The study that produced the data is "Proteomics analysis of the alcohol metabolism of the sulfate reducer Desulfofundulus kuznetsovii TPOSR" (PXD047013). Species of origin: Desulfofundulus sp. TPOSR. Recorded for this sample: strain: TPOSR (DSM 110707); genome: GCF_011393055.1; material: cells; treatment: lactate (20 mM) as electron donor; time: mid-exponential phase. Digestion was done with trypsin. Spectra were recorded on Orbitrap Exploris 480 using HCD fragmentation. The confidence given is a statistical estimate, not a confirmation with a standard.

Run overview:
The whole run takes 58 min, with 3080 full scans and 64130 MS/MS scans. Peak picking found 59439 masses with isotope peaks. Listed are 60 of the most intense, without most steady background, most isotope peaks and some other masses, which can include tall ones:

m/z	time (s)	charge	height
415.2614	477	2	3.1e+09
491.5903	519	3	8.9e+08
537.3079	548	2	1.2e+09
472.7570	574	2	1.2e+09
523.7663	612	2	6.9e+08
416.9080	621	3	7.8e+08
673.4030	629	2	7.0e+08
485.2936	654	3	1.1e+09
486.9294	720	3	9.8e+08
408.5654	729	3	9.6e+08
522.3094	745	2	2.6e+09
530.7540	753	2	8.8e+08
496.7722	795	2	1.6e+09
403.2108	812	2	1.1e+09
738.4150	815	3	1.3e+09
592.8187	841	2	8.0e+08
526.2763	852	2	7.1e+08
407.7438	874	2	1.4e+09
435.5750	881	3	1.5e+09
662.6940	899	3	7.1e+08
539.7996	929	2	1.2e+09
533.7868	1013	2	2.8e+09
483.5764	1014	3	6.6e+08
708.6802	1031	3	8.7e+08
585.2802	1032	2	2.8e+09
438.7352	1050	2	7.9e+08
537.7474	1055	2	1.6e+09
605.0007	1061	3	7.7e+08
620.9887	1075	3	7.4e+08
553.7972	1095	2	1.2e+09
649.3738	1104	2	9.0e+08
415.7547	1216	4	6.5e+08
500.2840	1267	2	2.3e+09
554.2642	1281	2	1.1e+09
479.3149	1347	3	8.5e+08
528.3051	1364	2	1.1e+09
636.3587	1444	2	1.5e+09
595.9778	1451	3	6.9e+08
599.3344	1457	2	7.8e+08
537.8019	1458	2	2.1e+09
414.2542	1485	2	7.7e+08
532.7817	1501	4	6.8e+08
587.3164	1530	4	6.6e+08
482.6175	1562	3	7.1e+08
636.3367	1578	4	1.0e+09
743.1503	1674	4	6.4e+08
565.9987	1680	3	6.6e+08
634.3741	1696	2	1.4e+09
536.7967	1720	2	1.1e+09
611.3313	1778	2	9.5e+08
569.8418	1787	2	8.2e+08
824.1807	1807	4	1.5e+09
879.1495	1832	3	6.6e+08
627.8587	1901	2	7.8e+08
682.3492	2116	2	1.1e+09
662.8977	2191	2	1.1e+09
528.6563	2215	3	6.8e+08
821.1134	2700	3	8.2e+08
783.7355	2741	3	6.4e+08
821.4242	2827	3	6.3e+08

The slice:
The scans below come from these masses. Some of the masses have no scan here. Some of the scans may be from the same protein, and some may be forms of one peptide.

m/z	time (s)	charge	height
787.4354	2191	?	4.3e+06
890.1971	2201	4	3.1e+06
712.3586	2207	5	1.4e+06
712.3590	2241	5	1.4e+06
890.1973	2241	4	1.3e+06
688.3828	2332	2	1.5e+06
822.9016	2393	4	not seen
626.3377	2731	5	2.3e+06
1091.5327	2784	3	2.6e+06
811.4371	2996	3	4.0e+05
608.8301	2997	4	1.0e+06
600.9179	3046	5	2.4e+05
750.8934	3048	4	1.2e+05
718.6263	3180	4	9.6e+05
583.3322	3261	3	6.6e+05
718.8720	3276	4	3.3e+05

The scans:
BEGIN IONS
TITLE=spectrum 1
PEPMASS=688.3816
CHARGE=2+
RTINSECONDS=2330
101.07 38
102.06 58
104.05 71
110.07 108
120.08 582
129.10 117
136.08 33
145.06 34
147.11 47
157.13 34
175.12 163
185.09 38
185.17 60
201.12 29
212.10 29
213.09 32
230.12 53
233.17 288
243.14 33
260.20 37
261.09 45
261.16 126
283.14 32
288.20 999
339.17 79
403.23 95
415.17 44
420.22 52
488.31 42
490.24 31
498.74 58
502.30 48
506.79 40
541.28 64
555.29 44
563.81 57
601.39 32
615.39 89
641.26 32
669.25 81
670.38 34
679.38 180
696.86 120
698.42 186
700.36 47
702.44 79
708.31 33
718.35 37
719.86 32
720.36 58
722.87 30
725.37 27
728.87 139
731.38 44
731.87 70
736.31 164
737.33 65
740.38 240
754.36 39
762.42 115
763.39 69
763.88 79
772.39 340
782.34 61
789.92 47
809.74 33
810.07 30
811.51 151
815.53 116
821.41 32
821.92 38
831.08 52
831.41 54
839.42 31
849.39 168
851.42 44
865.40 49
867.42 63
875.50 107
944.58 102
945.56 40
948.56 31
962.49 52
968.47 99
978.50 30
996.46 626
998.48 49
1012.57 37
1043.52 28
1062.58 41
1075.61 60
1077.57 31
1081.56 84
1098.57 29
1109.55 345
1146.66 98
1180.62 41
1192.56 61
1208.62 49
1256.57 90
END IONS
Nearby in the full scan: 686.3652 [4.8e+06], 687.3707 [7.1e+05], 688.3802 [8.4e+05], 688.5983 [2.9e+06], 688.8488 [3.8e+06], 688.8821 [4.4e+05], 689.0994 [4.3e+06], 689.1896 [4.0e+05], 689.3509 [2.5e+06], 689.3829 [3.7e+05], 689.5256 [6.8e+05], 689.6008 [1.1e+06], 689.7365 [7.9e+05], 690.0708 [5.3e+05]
Assignments: 147.11 = y1, 260.20 = y2, 488.31 = y4, 601.39 = y5, 702.44 = y6, 815.53 = y7, 944.58 = y8, 1075.61 = y9, 1146.66 = y10, 230.12 = b2, 129.10 = y1-H2O, 212.10 = b2-H2O, 213.09 = b2-NH3, 283.14 = b3-H2O, 415.17 = b4-NH3, 1098.57 = b10-H2O, 101.07 = a1, 679.38 = parent-H2O²⁺, 102.06 = imm. E, 104.05 = imm. M
Matches: {"QTAMELTIEVLK": 0.90}
Source protein: Ribonucleoside-triphosphate reductase class III catalytic subunit (SAMN02745219_00654, A0A1M6CET6, Desulfofundulus thermosubterraneus)

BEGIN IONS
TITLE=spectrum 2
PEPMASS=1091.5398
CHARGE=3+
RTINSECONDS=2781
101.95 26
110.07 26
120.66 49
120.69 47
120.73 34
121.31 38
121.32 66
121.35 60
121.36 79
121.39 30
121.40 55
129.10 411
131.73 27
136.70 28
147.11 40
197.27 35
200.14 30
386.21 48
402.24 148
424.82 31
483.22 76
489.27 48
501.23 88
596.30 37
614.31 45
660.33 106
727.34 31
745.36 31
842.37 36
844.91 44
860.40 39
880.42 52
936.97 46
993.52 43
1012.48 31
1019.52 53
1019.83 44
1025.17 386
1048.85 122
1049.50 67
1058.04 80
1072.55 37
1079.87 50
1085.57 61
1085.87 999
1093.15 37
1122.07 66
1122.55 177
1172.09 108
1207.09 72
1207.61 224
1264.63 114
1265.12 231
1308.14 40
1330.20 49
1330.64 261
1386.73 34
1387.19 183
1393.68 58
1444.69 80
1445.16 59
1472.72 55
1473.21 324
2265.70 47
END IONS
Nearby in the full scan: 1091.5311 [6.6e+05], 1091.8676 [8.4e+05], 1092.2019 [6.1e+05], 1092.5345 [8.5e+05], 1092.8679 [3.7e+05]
Assignments: 147.11 = y1, 402.24 = y4, 489.27 = y5, 660.33 = y7, 1122.07 = y21²⁺, 1207.09 = y23²⁺, 1264.63 = y24²⁺, 1472.72 = y28²⁺, 386.21 = b4, 501.23 = b5, 614.31 = b6, 745.36 = b7, 860.40 = b8, 129.10 = y1-H2O, 200.14 = y2-H2O, 483.22 = b5-H2O, 596.30 = b6-H2O, 727.34 = b7-H2O, 842.37 = b8-H2O, 1012.48 = b10-H2O, 1085.87 = parent-NH3³⁺, 1265.12 = y24²⁺+i
Matches: {"EAKGDLMDAVEEILAETNRENANVGNSPSAK": 0.90}
Source protein: Ribonucleoside-triphosphate reductase class III catalytic subunit (SAMN02745219_00654, A0A1M6CET6, Desulfofundulus thermosubterraneus)

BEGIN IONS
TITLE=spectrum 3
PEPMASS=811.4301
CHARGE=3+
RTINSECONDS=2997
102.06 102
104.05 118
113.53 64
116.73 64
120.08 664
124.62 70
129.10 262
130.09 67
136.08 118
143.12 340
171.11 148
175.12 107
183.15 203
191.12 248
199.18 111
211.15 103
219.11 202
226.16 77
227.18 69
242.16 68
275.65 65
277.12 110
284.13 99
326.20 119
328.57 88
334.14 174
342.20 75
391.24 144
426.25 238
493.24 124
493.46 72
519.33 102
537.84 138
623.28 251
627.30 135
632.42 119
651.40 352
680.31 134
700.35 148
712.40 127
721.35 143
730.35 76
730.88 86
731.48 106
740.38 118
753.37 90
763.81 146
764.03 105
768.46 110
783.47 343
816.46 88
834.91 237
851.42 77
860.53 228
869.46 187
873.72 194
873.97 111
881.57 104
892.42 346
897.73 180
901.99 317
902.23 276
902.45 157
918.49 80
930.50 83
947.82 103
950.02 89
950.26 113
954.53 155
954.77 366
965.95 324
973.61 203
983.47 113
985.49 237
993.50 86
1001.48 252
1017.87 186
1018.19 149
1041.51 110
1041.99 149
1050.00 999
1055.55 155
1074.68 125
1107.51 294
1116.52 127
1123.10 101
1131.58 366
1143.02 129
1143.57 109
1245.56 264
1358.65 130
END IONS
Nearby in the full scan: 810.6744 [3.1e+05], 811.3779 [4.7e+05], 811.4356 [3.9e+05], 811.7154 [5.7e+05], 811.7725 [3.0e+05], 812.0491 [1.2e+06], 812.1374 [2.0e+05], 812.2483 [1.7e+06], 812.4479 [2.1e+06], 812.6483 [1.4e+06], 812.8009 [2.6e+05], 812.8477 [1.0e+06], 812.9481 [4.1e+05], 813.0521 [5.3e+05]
Assignments: 391.24 = y3, 519.33 = y4, 632.42 = y5, 731.48 = y6, 860.53 = y7, 973.61 = y8, 1074.68 = y9, 537.84 = y9²⁺, 1131.58 = y20²⁺, 171.11 = b2, 985.49 = b10, 493.24 = b10²⁺, 1116.52 = b11, 1245.56 = b12, 623.28 = b12²⁺, 1358.65 = b13, 730.35 = b14²⁺, 851.42 = b16²⁺, 129.10 = y1-H2O, 130.09 = y1-NH3, 1123.10 = y20-NH3²⁺, 721.35 = b14-H2O²⁺, 892.42 = b17-NH3²⁺, 143.12 = a2, 342.20 = internal IEV, 102.06 = imm. E, 104.05 = imm. M
Matches: {"AVGGEDRQTAMELTIEVLKMLK": 0.90}
Source protein: Ribonucleoside-triphosphate reductase class III catalytic subunit (SAMN02745219_00654, A0A1M6CET6, Desulfofundulus thermosubterraneus)

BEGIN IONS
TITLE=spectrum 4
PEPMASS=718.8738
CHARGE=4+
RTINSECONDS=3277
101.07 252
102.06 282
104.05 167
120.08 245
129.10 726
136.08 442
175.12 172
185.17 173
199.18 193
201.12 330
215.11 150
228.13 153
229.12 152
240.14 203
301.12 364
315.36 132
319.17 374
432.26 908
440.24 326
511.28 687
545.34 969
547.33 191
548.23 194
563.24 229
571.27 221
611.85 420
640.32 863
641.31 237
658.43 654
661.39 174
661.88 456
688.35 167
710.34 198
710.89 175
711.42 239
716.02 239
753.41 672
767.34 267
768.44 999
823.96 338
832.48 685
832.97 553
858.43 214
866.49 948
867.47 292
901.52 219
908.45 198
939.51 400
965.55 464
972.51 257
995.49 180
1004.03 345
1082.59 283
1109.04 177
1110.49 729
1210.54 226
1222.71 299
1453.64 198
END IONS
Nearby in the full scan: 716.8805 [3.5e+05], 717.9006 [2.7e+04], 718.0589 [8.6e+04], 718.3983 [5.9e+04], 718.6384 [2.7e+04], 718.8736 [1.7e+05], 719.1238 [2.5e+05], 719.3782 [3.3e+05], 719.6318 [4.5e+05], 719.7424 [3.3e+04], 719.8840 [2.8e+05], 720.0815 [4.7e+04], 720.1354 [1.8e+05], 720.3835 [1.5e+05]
Assignments: 175.12 = y1, 440.24 = y4, 511.28 = y5, 640.32 = y6, 753.41 = y7, 866.49 = y8, 965.55 = y9, 547.33 = y10²⁺, 1222.71 = y11, 611.85 = y11²⁺, 661.39 = y12²⁺, 768.44 = y14²⁺, 832.48 = y15²⁺, 939.51 = y17²⁺, 1004.03 = y18²⁺, 563.24 = b5, 767.34 = b7, 1110.49 = b10, 823.96 = y15-NH3²⁺, 995.49 = b18-NH3²⁺, 201.12 = internal VE-CO, 215.11 = internal DV, 229.12 = internal VE, 301.12 = internal N[Deamidated]GQ, 101.07 = imm. Q, 102.06 = imm. E, 120.08 = imm. F, 136.08 = imm. Y
Matches: {"YN[Deamidated]GQVFGVEDVQDVVEKVLIEAGHAR": 0.90}
Source protein: Ribonucleoside-triphosphate reductase class III catalytic subunit (SAMN02745219_00654, A0A1M6CET6, Desulfofundulus thermosubterraneus)

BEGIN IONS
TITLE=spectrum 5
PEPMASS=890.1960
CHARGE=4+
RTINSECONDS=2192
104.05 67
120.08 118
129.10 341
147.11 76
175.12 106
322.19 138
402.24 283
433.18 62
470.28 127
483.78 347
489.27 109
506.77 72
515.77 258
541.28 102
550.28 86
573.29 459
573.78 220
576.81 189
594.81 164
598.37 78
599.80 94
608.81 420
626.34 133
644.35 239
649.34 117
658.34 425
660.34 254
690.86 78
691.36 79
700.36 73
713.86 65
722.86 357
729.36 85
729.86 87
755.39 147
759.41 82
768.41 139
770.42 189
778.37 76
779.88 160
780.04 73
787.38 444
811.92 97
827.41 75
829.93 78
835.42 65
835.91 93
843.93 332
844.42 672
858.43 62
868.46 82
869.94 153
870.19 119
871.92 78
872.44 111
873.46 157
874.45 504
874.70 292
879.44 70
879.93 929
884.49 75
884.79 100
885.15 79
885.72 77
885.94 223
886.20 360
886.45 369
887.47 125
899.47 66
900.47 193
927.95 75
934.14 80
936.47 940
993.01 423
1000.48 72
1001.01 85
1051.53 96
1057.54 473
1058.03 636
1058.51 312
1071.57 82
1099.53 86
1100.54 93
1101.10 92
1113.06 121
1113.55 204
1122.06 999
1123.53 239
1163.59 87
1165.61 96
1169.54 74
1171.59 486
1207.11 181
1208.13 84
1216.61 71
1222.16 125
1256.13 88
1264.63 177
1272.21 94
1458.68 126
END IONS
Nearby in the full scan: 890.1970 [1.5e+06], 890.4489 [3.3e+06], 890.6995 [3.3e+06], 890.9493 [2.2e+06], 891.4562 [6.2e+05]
Against scan 2, the neutral mass is about 285.16 Da heavier. Shared peaks include that scan's y1, y4, y5, y7, y21²⁺, y23²⁺ and y24²⁺.
Assignments: 147.11 = y1, 402.24 = y4, 489.27 = y5, 660.34 = y7, 759.41 = y8, 873.46 = y9, 1058.51 = y11, 729.36 = y14²⁺, 779.88 = y15²⁺, 844.42 = y16²⁺, 879.93 = y17²⁺, 936.47 = y18²⁺, 993.01 = y19²⁺, 1057.54 = y20²⁺, 1122.06 = y21²⁺, 1171.59 = y22²⁺, 1207.11 = y23²⁺, 1264.63 = y24²⁺, 470.28 = b4, 598.37 = b5, 770.42 = b7, 515.77 = b9²⁺, 573.29 = b10²⁺, 1216.61 = b11, 608.81 = b11²⁺, 658.34 = b12²⁺, 722.86 = b13²⁺, 787.38 = b14²⁺, 843.93 = b15²⁺, 900.47 = b16²⁺, 1000.48 = b18²⁺, 129.10 = y1-H2O, 1169.54 = y12-H2O, 927.95 = y18-NH3²⁺, 1113.06 = y21-H2O²⁺, 1113.55 = y21-NH3²⁺, 1256.13 = y24-NH3²⁺, 506.77 = b9-H2O²⁺, 599.80 = b11-H2O²⁺, 649.34 = b12-H2O²⁺, 713.86 = b13-H2O²⁺, 778.37 = b14-H2O²⁺, 835.42 = b15-NH3²⁺, 1099.53 = b20-NH3²⁺, 885.94 = parent-NH3⁴⁺, 433.18 = internal GDLM[Oxidation], 104.05 = imm. M, 835.91 = b15-NH3²⁺+i, 886.20 = parent-NH3⁴⁺+i, 886.45 = parent-NH3⁴⁺+2i
Matches: {"IREAKGDLM[Oxidation]DAVEEILAETNRENANVGNSPSAK": 0.99}
Source protein: Ribonucleoside-triphosphate reductase class III catalytic subunit (SAMN02745219_00654, A0A1M6CET6, Desulfofundulus thermosubterraneus)

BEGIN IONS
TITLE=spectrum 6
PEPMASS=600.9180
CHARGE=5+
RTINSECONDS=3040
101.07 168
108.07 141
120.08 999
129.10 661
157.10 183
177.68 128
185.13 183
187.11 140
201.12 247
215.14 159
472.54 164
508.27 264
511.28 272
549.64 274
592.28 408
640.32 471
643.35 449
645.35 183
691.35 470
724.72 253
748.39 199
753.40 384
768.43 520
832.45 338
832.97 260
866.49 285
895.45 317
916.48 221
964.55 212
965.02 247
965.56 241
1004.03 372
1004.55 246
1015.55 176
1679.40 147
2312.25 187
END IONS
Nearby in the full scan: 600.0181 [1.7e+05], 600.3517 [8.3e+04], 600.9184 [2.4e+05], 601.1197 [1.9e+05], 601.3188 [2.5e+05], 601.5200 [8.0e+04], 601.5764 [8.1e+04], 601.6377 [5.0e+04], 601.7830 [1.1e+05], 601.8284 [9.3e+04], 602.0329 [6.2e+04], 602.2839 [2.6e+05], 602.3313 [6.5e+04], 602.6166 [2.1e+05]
Relative to scan 4, the neutral mass is about 128.09 Da heavier. Recurring here: that scan's y5, y6, y7, y8, y9, y14²⁺ and y18²⁺.
Assignments: 511.28 = y5, 640.32 = y6, 753.40 = y7, 866.49 = y8, 965.56 = y9, 768.43 = y14²⁺, 832.45 = y15²⁺, 1004.03 = y18²⁺, 592.28 = b5, 691.35 = b6, 129.10 = internal GV-CO, 157.10 = internal GV, 101.07 = imm. Q, 120.08 = imm. F
Matches: {"KYN[Deamidated]GQVFGVEDVQDVVEKVLIEAGHAR": 0.85}
Source protein: Ribonucleoside-triphosphate reductase class III catalytic subunit (SAMN02745219_00654, A0A1M6CET6, Desulfofundulus thermosubterraneus)

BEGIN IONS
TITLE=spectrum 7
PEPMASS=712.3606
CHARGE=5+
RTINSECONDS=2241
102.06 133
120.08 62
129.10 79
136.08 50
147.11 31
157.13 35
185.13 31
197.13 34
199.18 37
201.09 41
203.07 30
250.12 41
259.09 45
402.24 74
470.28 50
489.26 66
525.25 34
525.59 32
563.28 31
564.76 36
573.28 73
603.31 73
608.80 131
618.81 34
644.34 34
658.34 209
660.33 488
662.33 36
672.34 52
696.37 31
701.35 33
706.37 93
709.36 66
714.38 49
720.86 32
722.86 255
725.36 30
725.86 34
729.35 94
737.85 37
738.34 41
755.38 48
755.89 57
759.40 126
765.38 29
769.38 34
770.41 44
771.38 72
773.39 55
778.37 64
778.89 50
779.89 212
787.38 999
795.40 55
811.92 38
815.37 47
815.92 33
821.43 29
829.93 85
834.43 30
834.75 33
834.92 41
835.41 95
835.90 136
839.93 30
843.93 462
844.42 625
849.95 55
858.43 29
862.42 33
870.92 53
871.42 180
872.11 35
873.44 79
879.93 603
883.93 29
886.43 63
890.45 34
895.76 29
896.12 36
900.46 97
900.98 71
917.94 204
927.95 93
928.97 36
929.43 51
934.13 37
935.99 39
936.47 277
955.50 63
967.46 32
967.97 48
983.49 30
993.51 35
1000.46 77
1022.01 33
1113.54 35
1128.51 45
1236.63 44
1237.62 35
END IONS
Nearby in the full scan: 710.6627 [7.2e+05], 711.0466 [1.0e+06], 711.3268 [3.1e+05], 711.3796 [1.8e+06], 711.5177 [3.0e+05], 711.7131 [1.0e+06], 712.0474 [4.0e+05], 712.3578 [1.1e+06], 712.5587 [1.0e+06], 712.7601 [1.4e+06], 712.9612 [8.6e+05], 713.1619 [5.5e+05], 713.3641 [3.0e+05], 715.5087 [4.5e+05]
The same neutral mass as scan 5, at another charge. Shared peaks include scan 5's y5, y7, y8, y14²⁺, y15²⁺, y16²⁺, y17²⁺ and y18²⁺.
Assignments: 147.11 = y1, 402.24 = y4, 489.26 = y5, 603.31 = y6, 660.33 = y7, 759.40 = y8, 873.44 = y9, 672.34 = y13²⁺, 729.35 = y14²⁺, 779.89 = y15²⁺, 844.42 = y16²⁺, 563.28 = y16³⁺, 879.93 = y17²⁺, 936.47 = y18²⁺, 662.33 = y19³⁺, 470.28 = b4, 770.41 = b7, 573.28 = b10²⁺, 608.80 = b11²⁺, 658.34 = b12²⁺, 722.86 = b13²⁺, 787.38 = b14²⁺, 525.25 = b14³⁺, 843.93 = b15²⁺, 900.46 = b16²⁺, 935.99 = b17²⁺, 872.11 = b23³⁺, 895.76 = b24³⁺, 129.10 = y1-H2O, 720.86 = y14-NH3²⁺, 771.38 = y15-NH3²⁺, 835.90 = y16-NH3²⁺, 870.92 = y17-H2O²⁺, 871.42 = y17-NH3²⁺, 927.95 = y18-NH3²⁺, 1113.54 = y21-NH3²⁺, 564.76 = b10-NH3²⁺, 778.37 = b14-H2O²⁺, 834.92 = b15-H2O²⁺, 835.41 = b15-NH3²⁺, 157.13 = internal LA-CO, 185.13 = internal LA, 201.09 = internal EA, 259.09 = internal EE, 102.06 = imm. E
Matches: {"IREAKGDLM[Oxidation]DAVEEILAETNRENANVGNSPSAK": 0.99}
Source protein: Ribonucleoside-triphosphate reductase class III catalytic subunit (SAMN02745219_00654, A0A1M6CET6, Desulfofundulus thermosubterraneus)

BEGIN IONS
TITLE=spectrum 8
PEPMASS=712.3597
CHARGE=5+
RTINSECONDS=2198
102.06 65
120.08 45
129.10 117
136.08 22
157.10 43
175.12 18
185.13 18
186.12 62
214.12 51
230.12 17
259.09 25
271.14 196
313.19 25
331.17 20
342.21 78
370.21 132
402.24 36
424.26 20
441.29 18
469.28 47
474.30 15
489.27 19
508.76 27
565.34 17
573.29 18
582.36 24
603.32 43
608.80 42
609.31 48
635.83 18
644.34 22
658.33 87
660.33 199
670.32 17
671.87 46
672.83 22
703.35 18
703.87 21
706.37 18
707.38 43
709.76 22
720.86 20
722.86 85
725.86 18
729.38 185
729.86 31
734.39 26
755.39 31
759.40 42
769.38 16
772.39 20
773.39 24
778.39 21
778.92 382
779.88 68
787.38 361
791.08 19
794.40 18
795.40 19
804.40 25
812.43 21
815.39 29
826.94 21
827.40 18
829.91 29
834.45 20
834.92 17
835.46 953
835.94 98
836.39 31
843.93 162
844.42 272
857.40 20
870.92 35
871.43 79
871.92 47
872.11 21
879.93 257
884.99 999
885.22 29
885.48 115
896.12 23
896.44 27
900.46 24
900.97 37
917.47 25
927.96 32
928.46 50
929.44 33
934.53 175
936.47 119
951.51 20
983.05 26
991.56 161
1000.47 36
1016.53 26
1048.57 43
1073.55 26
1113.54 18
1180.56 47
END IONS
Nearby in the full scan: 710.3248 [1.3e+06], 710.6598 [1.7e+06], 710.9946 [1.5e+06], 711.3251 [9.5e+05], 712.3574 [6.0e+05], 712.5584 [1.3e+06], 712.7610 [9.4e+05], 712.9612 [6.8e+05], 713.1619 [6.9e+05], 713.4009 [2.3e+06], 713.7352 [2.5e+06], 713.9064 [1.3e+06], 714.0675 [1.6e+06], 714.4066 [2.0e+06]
Same precursor as scan 7. The peaks in common include scan 7's y5, y6, y7, y8, y15²⁺, y16²⁺, y17²⁺ and y18²⁺.
Assignments: 402.24 = y4, 489.27 = y5, 603.32 = y6, 660.33 = y7, 759.40 = y8, 779.88 = y15²⁺, 844.42 = y16²⁺, 879.93 = y17²⁺, 936.47 = y18²⁺, 573.29 = b10²⁺, 608.80 = b11²⁺, 658.33 = b12²⁺, 722.86 = b13²⁺, 787.38 = b14²⁺, 843.93 = b15²⁺, 900.46 = b16²⁺, 791.08 = b21³⁺, 872.11 = b23³⁺, 129.10 = y1-H2O, 720.86 = y14-NH3²⁺, 870.92 = y17-H2O²⁺, 871.43 = y17-NH3²⁺, 927.96 = y18-NH3²⁺, 1113.54 = y21-NH3²⁺, 778.39 = b14-H2O²⁺, 834.92 = b15-H2O²⁺, 271.14 = internal NVG, 102.06 = imm. E, 609.31 = b11²⁺+i, 900.97 = b16²⁺+i
Matches: {"IREAKGDLM[Oxidation]DAVEEILAETNRENANVGNSPSAK": 0.90}
Source protein: Ribonucleoside-triphosphate reductase class III catalytic subunit (SAMN02745219_00654, A0A1M6CET6, Desulfofundulus thermosubterraneus)

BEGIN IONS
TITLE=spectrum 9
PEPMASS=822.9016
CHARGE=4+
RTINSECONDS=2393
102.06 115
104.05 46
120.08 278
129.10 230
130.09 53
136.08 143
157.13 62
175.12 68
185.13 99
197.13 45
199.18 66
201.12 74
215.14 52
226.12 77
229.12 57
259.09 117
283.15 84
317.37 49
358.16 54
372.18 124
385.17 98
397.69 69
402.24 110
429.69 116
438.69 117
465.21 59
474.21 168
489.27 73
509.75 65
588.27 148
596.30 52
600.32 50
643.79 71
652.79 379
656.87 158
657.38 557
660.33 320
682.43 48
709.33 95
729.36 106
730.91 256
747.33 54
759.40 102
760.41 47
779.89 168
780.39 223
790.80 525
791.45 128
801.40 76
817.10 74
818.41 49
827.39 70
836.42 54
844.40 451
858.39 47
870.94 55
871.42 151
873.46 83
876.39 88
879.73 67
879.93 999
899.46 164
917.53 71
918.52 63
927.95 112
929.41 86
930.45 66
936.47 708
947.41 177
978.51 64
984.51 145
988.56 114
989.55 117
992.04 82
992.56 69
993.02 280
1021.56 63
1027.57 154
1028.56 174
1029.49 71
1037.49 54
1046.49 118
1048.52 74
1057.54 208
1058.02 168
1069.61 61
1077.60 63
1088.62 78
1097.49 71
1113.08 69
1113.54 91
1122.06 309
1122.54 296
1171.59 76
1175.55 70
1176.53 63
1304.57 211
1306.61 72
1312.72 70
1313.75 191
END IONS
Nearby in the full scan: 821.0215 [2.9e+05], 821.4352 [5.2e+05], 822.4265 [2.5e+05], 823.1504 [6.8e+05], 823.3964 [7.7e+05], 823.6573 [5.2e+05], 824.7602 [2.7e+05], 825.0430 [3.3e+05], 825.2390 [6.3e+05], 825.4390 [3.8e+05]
Relative to scan 2, this peptide measures about 15.98 Da heavier. Recurring here: that scan's y4, y5, y7 and y21²⁺. Shifted by that mass: scan 2's b8 to 876.39.
Assignments: 402.24 = y4, 489.27 = y5, 660.33 = y7, 759.40 = y8, 873.46 = y9, 729.36 = y14²⁺, 779.89 = y15²⁺, 844.40 = y16²⁺, 879.93 = y17²⁺, 936.47 = y18²⁺, 993.02 = y19²⁺, 1057.54 = y20²⁺, 1122.06 = y21²⁺, 1171.59 = y22²⁺, 876.39 = b8, 438.69 = b8²⁺, 947.41 = b9, 474.21 = b9²⁺, 1046.49 = b10, 1175.55 = b11, 588.27 = b11²⁺, 1304.57 = b12, 652.79 = b12²⁺, 709.33 = b13²⁺, 801.40 = b15²⁺, 129.10 = y1-H2O, 130.09 = y1-NH3, 201.12 = y2-NH3, 871.42 = y17-NH3²⁺, 927.95 = y18-NH3²⁺, 984.51 = y19-NH3²⁺, 1048.52 = y20-H2O²⁺, 1113.54 = y21-NH3²⁺, 596.30 = b6-H2O, 372.18 = b7-H2O²⁺, 429.69 = b8-H2O²⁺, 929.41 = b9-H2O, 465.21 = b9-H2O²⁺, 643.79 = b12-H2O²⁺, 1306.61 = b24-NH3²⁺, 102.06 = a1, 818.41 = parent-H2O⁴⁺, 157.13 = internal LA-CO, 185.13 = internal LA, 229.12 = internal DL, 259.09 = internal EE, 358.16 = internal VEE, 104.05 = imm. M, 780.39 = y15²⁺+i
Matches: {"EAKGDLM[Oxidation]DAVEEILAETNRENANVGNSPSAK": 0.90}
Source protein: Ribonucleoside-triphosphate reductase class III catalytic subunit (SAMN02745219_00654, A0A1M6CET6, Desulfofundulus thermosubterraneus)

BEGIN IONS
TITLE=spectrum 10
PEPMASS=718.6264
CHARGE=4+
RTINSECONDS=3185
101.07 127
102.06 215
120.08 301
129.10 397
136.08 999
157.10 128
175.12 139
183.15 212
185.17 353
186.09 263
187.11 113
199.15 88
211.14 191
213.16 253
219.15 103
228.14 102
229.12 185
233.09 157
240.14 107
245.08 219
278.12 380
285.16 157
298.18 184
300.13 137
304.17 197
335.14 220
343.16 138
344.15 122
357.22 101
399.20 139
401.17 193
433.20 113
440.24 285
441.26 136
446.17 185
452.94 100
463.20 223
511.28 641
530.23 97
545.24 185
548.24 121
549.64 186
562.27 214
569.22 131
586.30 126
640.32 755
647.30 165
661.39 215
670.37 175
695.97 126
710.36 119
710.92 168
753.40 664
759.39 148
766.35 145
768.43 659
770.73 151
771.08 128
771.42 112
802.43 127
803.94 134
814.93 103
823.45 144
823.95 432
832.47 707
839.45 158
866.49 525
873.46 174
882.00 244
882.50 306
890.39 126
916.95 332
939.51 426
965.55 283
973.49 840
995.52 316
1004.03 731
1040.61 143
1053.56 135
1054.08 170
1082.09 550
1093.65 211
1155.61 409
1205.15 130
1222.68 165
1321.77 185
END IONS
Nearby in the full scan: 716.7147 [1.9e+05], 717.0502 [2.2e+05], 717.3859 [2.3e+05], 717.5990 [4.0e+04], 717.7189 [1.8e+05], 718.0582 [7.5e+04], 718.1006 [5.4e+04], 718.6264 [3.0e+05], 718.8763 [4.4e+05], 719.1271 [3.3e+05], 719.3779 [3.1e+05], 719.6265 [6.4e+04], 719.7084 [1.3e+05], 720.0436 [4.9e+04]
Relative to scan 4, the neutral mass is about 0.99 Da lighter. The peaks in common include scan 4's y8, y9, y11, y12²⁺, y14²⁺, y15²⁺, y17²⁺ and y18²⁺. Shifted by that mass: that scan's b5 to 562.27, b7 to 766.35.
Assignments: 175.12 = y1, 440.24 = y4, 511.28 = y5, 640.32 = y6, 753.40 = y7, 866.49 = y8, 965.55 = y9, 1093.65 = y10, 1222.68 = y11, 1321.77 = y12, 661.39 = y12²⁺, 441.26 = y12³⁺, 710.92 = y13²⁺, 768.43 = y14²⁺, 832.47 = y15²⁺, 882.00 = y16²⁺, 939.51 = y17²⁺, 1004.03 = y18²⁺, 1053.56 = y19²⁺, 1082.09 = y20²⁺, 1155.61 = y21²⁺, 770.73 = y21³⁺, 1205.15 = y22²⁺, 278.12 = b2, 335.14 = b3, 463.20 = b4, 562.27 = b5, 766.35 = b7, 823.45 = y15-H2O²⁺, 823.95 = y15-NH3²⁺, 995.52 = y18-NH3²⁺, 446.17 = b4-NH3, 545.24 = b5-NH3, 129.10 = internal GV-CO, 157.10 = internal GV, 185.17 = internal VL-CO, 186.09 = internal GQ, 199.15 = internal VV, 213.16 = internal VL, 228.14 = internal QV, 229.12 = internal VE, 245.08 = internal ED, 285.16 = internal GQV, 300.13 = internal NGQ, 304.17 = internal VFG, 343.16 = internal DVQ, 344.15 = internal VED, 357.22 = internal VEK, 401.17 = internal GVED, 101.07 = imm. Q, 102.06 = imm. E, 120.08 = imm. F, 136.08 = imm. Y, 882.50 = y16²⁺+i
Matches: {"YNGQVFGVEDVQDVVEKVLIEAGHAR": 0.99}
Source protein: Ribonucleoside-triphosphate reductase class III catalytic subunit (SAMN02745219_00654, A0A1M6CET6, Desulfofundulus thermosubterraneus)

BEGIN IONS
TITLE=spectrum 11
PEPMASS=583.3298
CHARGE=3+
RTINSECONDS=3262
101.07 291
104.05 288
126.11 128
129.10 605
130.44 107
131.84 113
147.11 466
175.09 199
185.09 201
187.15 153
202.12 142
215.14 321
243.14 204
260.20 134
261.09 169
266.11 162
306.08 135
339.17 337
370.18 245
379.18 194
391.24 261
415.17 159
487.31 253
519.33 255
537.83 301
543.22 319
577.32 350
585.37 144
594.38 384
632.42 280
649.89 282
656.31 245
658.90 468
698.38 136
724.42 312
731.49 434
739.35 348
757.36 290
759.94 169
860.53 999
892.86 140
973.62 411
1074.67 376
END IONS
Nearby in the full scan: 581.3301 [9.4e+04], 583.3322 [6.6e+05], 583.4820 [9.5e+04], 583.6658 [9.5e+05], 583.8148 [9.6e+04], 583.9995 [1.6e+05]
Against scan 1, this peptide measures about 372.22 Da heavier. Recurring here: scan 1's y1 and y2. Moved by the same mass: that scan's y4 to 860.53 (y7 here), y5 to 973.62 (y8 here), y6 to 1074.67 (y9 here).
Assignments: 147.11 = y1, 260.20 = y2, 391.24 = y3, 519.33 = y4, 632.42 = y5, 731.49 = y6, 860.53 = y7, 973.62 = y8, 487.31 = y8²⁺, 1074.67 = y9, 537.83 = y9²⁺, 594.38 = y10²⁺, 658.90 = y11²⁺, 724.42 = y12²⁺, 759.94 = y13²⁺, 129.10 = y1-H2O, 585.37 = y10-H2O²⁺, 649.89 = y11-H2O²⁺, 415.17 = b4-NH3, 543.22 = b5-H2O, 656.31 = b6-H2O, 757.36 = b7-H2O, 101.07 = a1, 202.12 = a2, 577.32 = parent-H2O³⁺, 187.15 = internal LT-CO, 215.14 = internal LT, 243.14 = internal EL, 261.09 = internal ME, 104.05 = imm. M
Matches: {"QTAMELTIEVLKMLK": 0.99}
Source protein: Ribonucleoside-triphosphate reductase class III catalytic subunit (SAMN02745219_00654, A0A1M6CET6, Desulfofundulus thermosubterraneus)

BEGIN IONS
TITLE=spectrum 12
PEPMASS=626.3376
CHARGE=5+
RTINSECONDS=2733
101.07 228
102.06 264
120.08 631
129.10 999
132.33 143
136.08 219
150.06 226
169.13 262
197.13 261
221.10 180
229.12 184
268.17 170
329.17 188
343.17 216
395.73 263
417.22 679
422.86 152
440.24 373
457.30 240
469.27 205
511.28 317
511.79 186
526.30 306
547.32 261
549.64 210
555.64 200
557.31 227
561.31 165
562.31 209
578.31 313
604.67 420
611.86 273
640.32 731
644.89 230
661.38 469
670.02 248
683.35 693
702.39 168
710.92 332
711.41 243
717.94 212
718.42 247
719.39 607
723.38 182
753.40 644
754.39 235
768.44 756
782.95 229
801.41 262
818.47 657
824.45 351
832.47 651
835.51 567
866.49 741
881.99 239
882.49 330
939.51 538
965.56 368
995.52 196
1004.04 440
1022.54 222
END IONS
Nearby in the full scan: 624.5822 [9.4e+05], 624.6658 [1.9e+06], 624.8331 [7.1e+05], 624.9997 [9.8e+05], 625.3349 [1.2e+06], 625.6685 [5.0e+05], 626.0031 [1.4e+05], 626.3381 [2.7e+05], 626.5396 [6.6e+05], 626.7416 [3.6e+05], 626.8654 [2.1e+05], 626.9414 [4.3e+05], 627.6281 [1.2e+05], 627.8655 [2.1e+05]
Relative to scan 10, this peptide measures about 256.18 Da heavier. The peaks in common include scan 10's y9, y12²⁺, y13²⁺, y14²⁺, y15²⁺, y16²⁺, y17²⁺ and y18²⁺. Moved by the same mass: scan 10's b4 to 719.39 (b6 here), b7 to 1022.54 (b9 here).
Assignments: 440.24 = y4, 511.28 = y5, 640.32 = y6, 753.40 = y7, 866.49 = y8, 965.56 = y9, 547.32 = y10²⁺, 611.86 = y11²⁺, 661.38 = y12²⁺, 710.92 = y13²⁺, 768.44 = y14²⁺, 832.47 = y15²⁺, 881.99 = y16²⁺, 939.51 = y17²⁺, 1004.04 = y18²⁺, 129.10 = b2²⁺, 719.39 = b6, 818.47 = b7, 1022.54 = b9, 561.31 = b10²⁺, 683.35 = b12²⁺, 995.52 = y18-NH3²⁺, 229.12 = internal VE, 101.07 = imm. Q, 102.06 = imm. E, 120.08 = imm. F, 136.08 = imm. Y, 882.49 = y16²⁺+i
Matches: {"KKYNGQVFGVEDVQDVVEKVLIEAGHAR": 0.99}
Source protein: Ribonucleoside-triphosphate reductase class III catalytic subunit (SAMN02745219_00654, A0A1M6CET6, Desulfofundulus thermosubterraneus)

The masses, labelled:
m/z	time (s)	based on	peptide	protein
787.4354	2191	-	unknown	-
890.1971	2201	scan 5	IREAKGDLM[Oxidation]DAVEEILAETNRENANVGNSPSAK	Ribonucleoside-triphosphate reductase class III catalytic subunit (A0A1M6CET6)
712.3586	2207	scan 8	IREAKGDLM[Oxidation]DAVEEILAETNRENANVGNSPSAK	Ribonucleoside-triphosphate reductase class III catalytic subunit (A0A1M6CET6)
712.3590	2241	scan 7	IREAKGDLM[Oxidation]DAVEEILAETNRENANVGNSPSAK	Ribonucleoside-triphosphate reductase class III catalytic subunit (A0A1M6CET6)
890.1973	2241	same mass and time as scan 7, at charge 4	IREAKGDLM[Oxidation]DAVEEILAETNRENANVGNSPSAK	Ribonucleoside-triphosphate reductase class III catalytic subunit (A0A1M6CET6)
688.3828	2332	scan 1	QTAMELTIEVLK	Ribonucleoside-triphosphate reductase class III catalytic subunit (A0A1M6CET6)
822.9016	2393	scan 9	EAKGDLM[Oxidation]DAVEEILAETNRENANVGNSPSAK	Ribonucleoside-triphosphate reductase class III catalytic subunit (A0A1M6CET6)
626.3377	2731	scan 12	KKYNGQVFGVEDVQDVVEKVLIEAGHAR	Ribonucleoside-triphosphate reductase class III catalytic subunit (A0A1M6CET6)
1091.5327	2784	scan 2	EAKGDLMDAVEEILAETNRENANVGNSPSAK	Ribonucleoside-triphosphate reductase class III catalytic subunit (A0A1M6CET6)
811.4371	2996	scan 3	AVGGEDRQTAMELTIEVLKMLK	Ribonucleoside-triphosphate reductase class III catalytic subunit (A0A1M6CET6)
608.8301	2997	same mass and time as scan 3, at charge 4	AVGGEDRQTAMELTIEVLKMLK	Ribonucleoside-triphosphate reductase class III catalytic subunit (A0A1M6CET6)
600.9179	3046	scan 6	KYN[Deamidated]GQVFGVEDVQDVVEKVLIEAGHAR	Ribonucleoside-triphosphate reductase class III catalytic subunit (A0A1M6CET6)
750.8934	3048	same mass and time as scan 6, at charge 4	KYN[Deamidated]GQVFGVEDVQDVVEKVLIEAGHAR	Ribonucleoside-triphosphate reductase class III catalytic subunit (A0A1M6CET6)
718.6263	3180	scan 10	YNGQVFGVEDVQDVVEKVLIEAGHAR	Ribonucleoside-triphosphate reductase class III catalytic subunit (A0A1M6CET6)
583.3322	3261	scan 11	QTAMELTIEVLKMLK	Ribonucleoside-triphosphate reductase class III catalytic subunit (A0A1M6CET6)
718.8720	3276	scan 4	YN[Deamidated]GQVFGVEDVQDVVEKVLIEAGHAR	Ribonucleoside-triphosphate reductase class III catalytic subunit (A0A1M6CET6)

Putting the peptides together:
- Scans 1, 2, 3, 4, 5, 6, 7, 8, 9, 10, 11 and 12: 8 peptides of Ribonucleoside-triphosphate reductase class III catalytic subunit (SAMN02745219_00654, A0A1M6CET6, Desulfofundulus thermosubterraneus). These scans cover residues 30-79 and 94-126 of its 672 residues.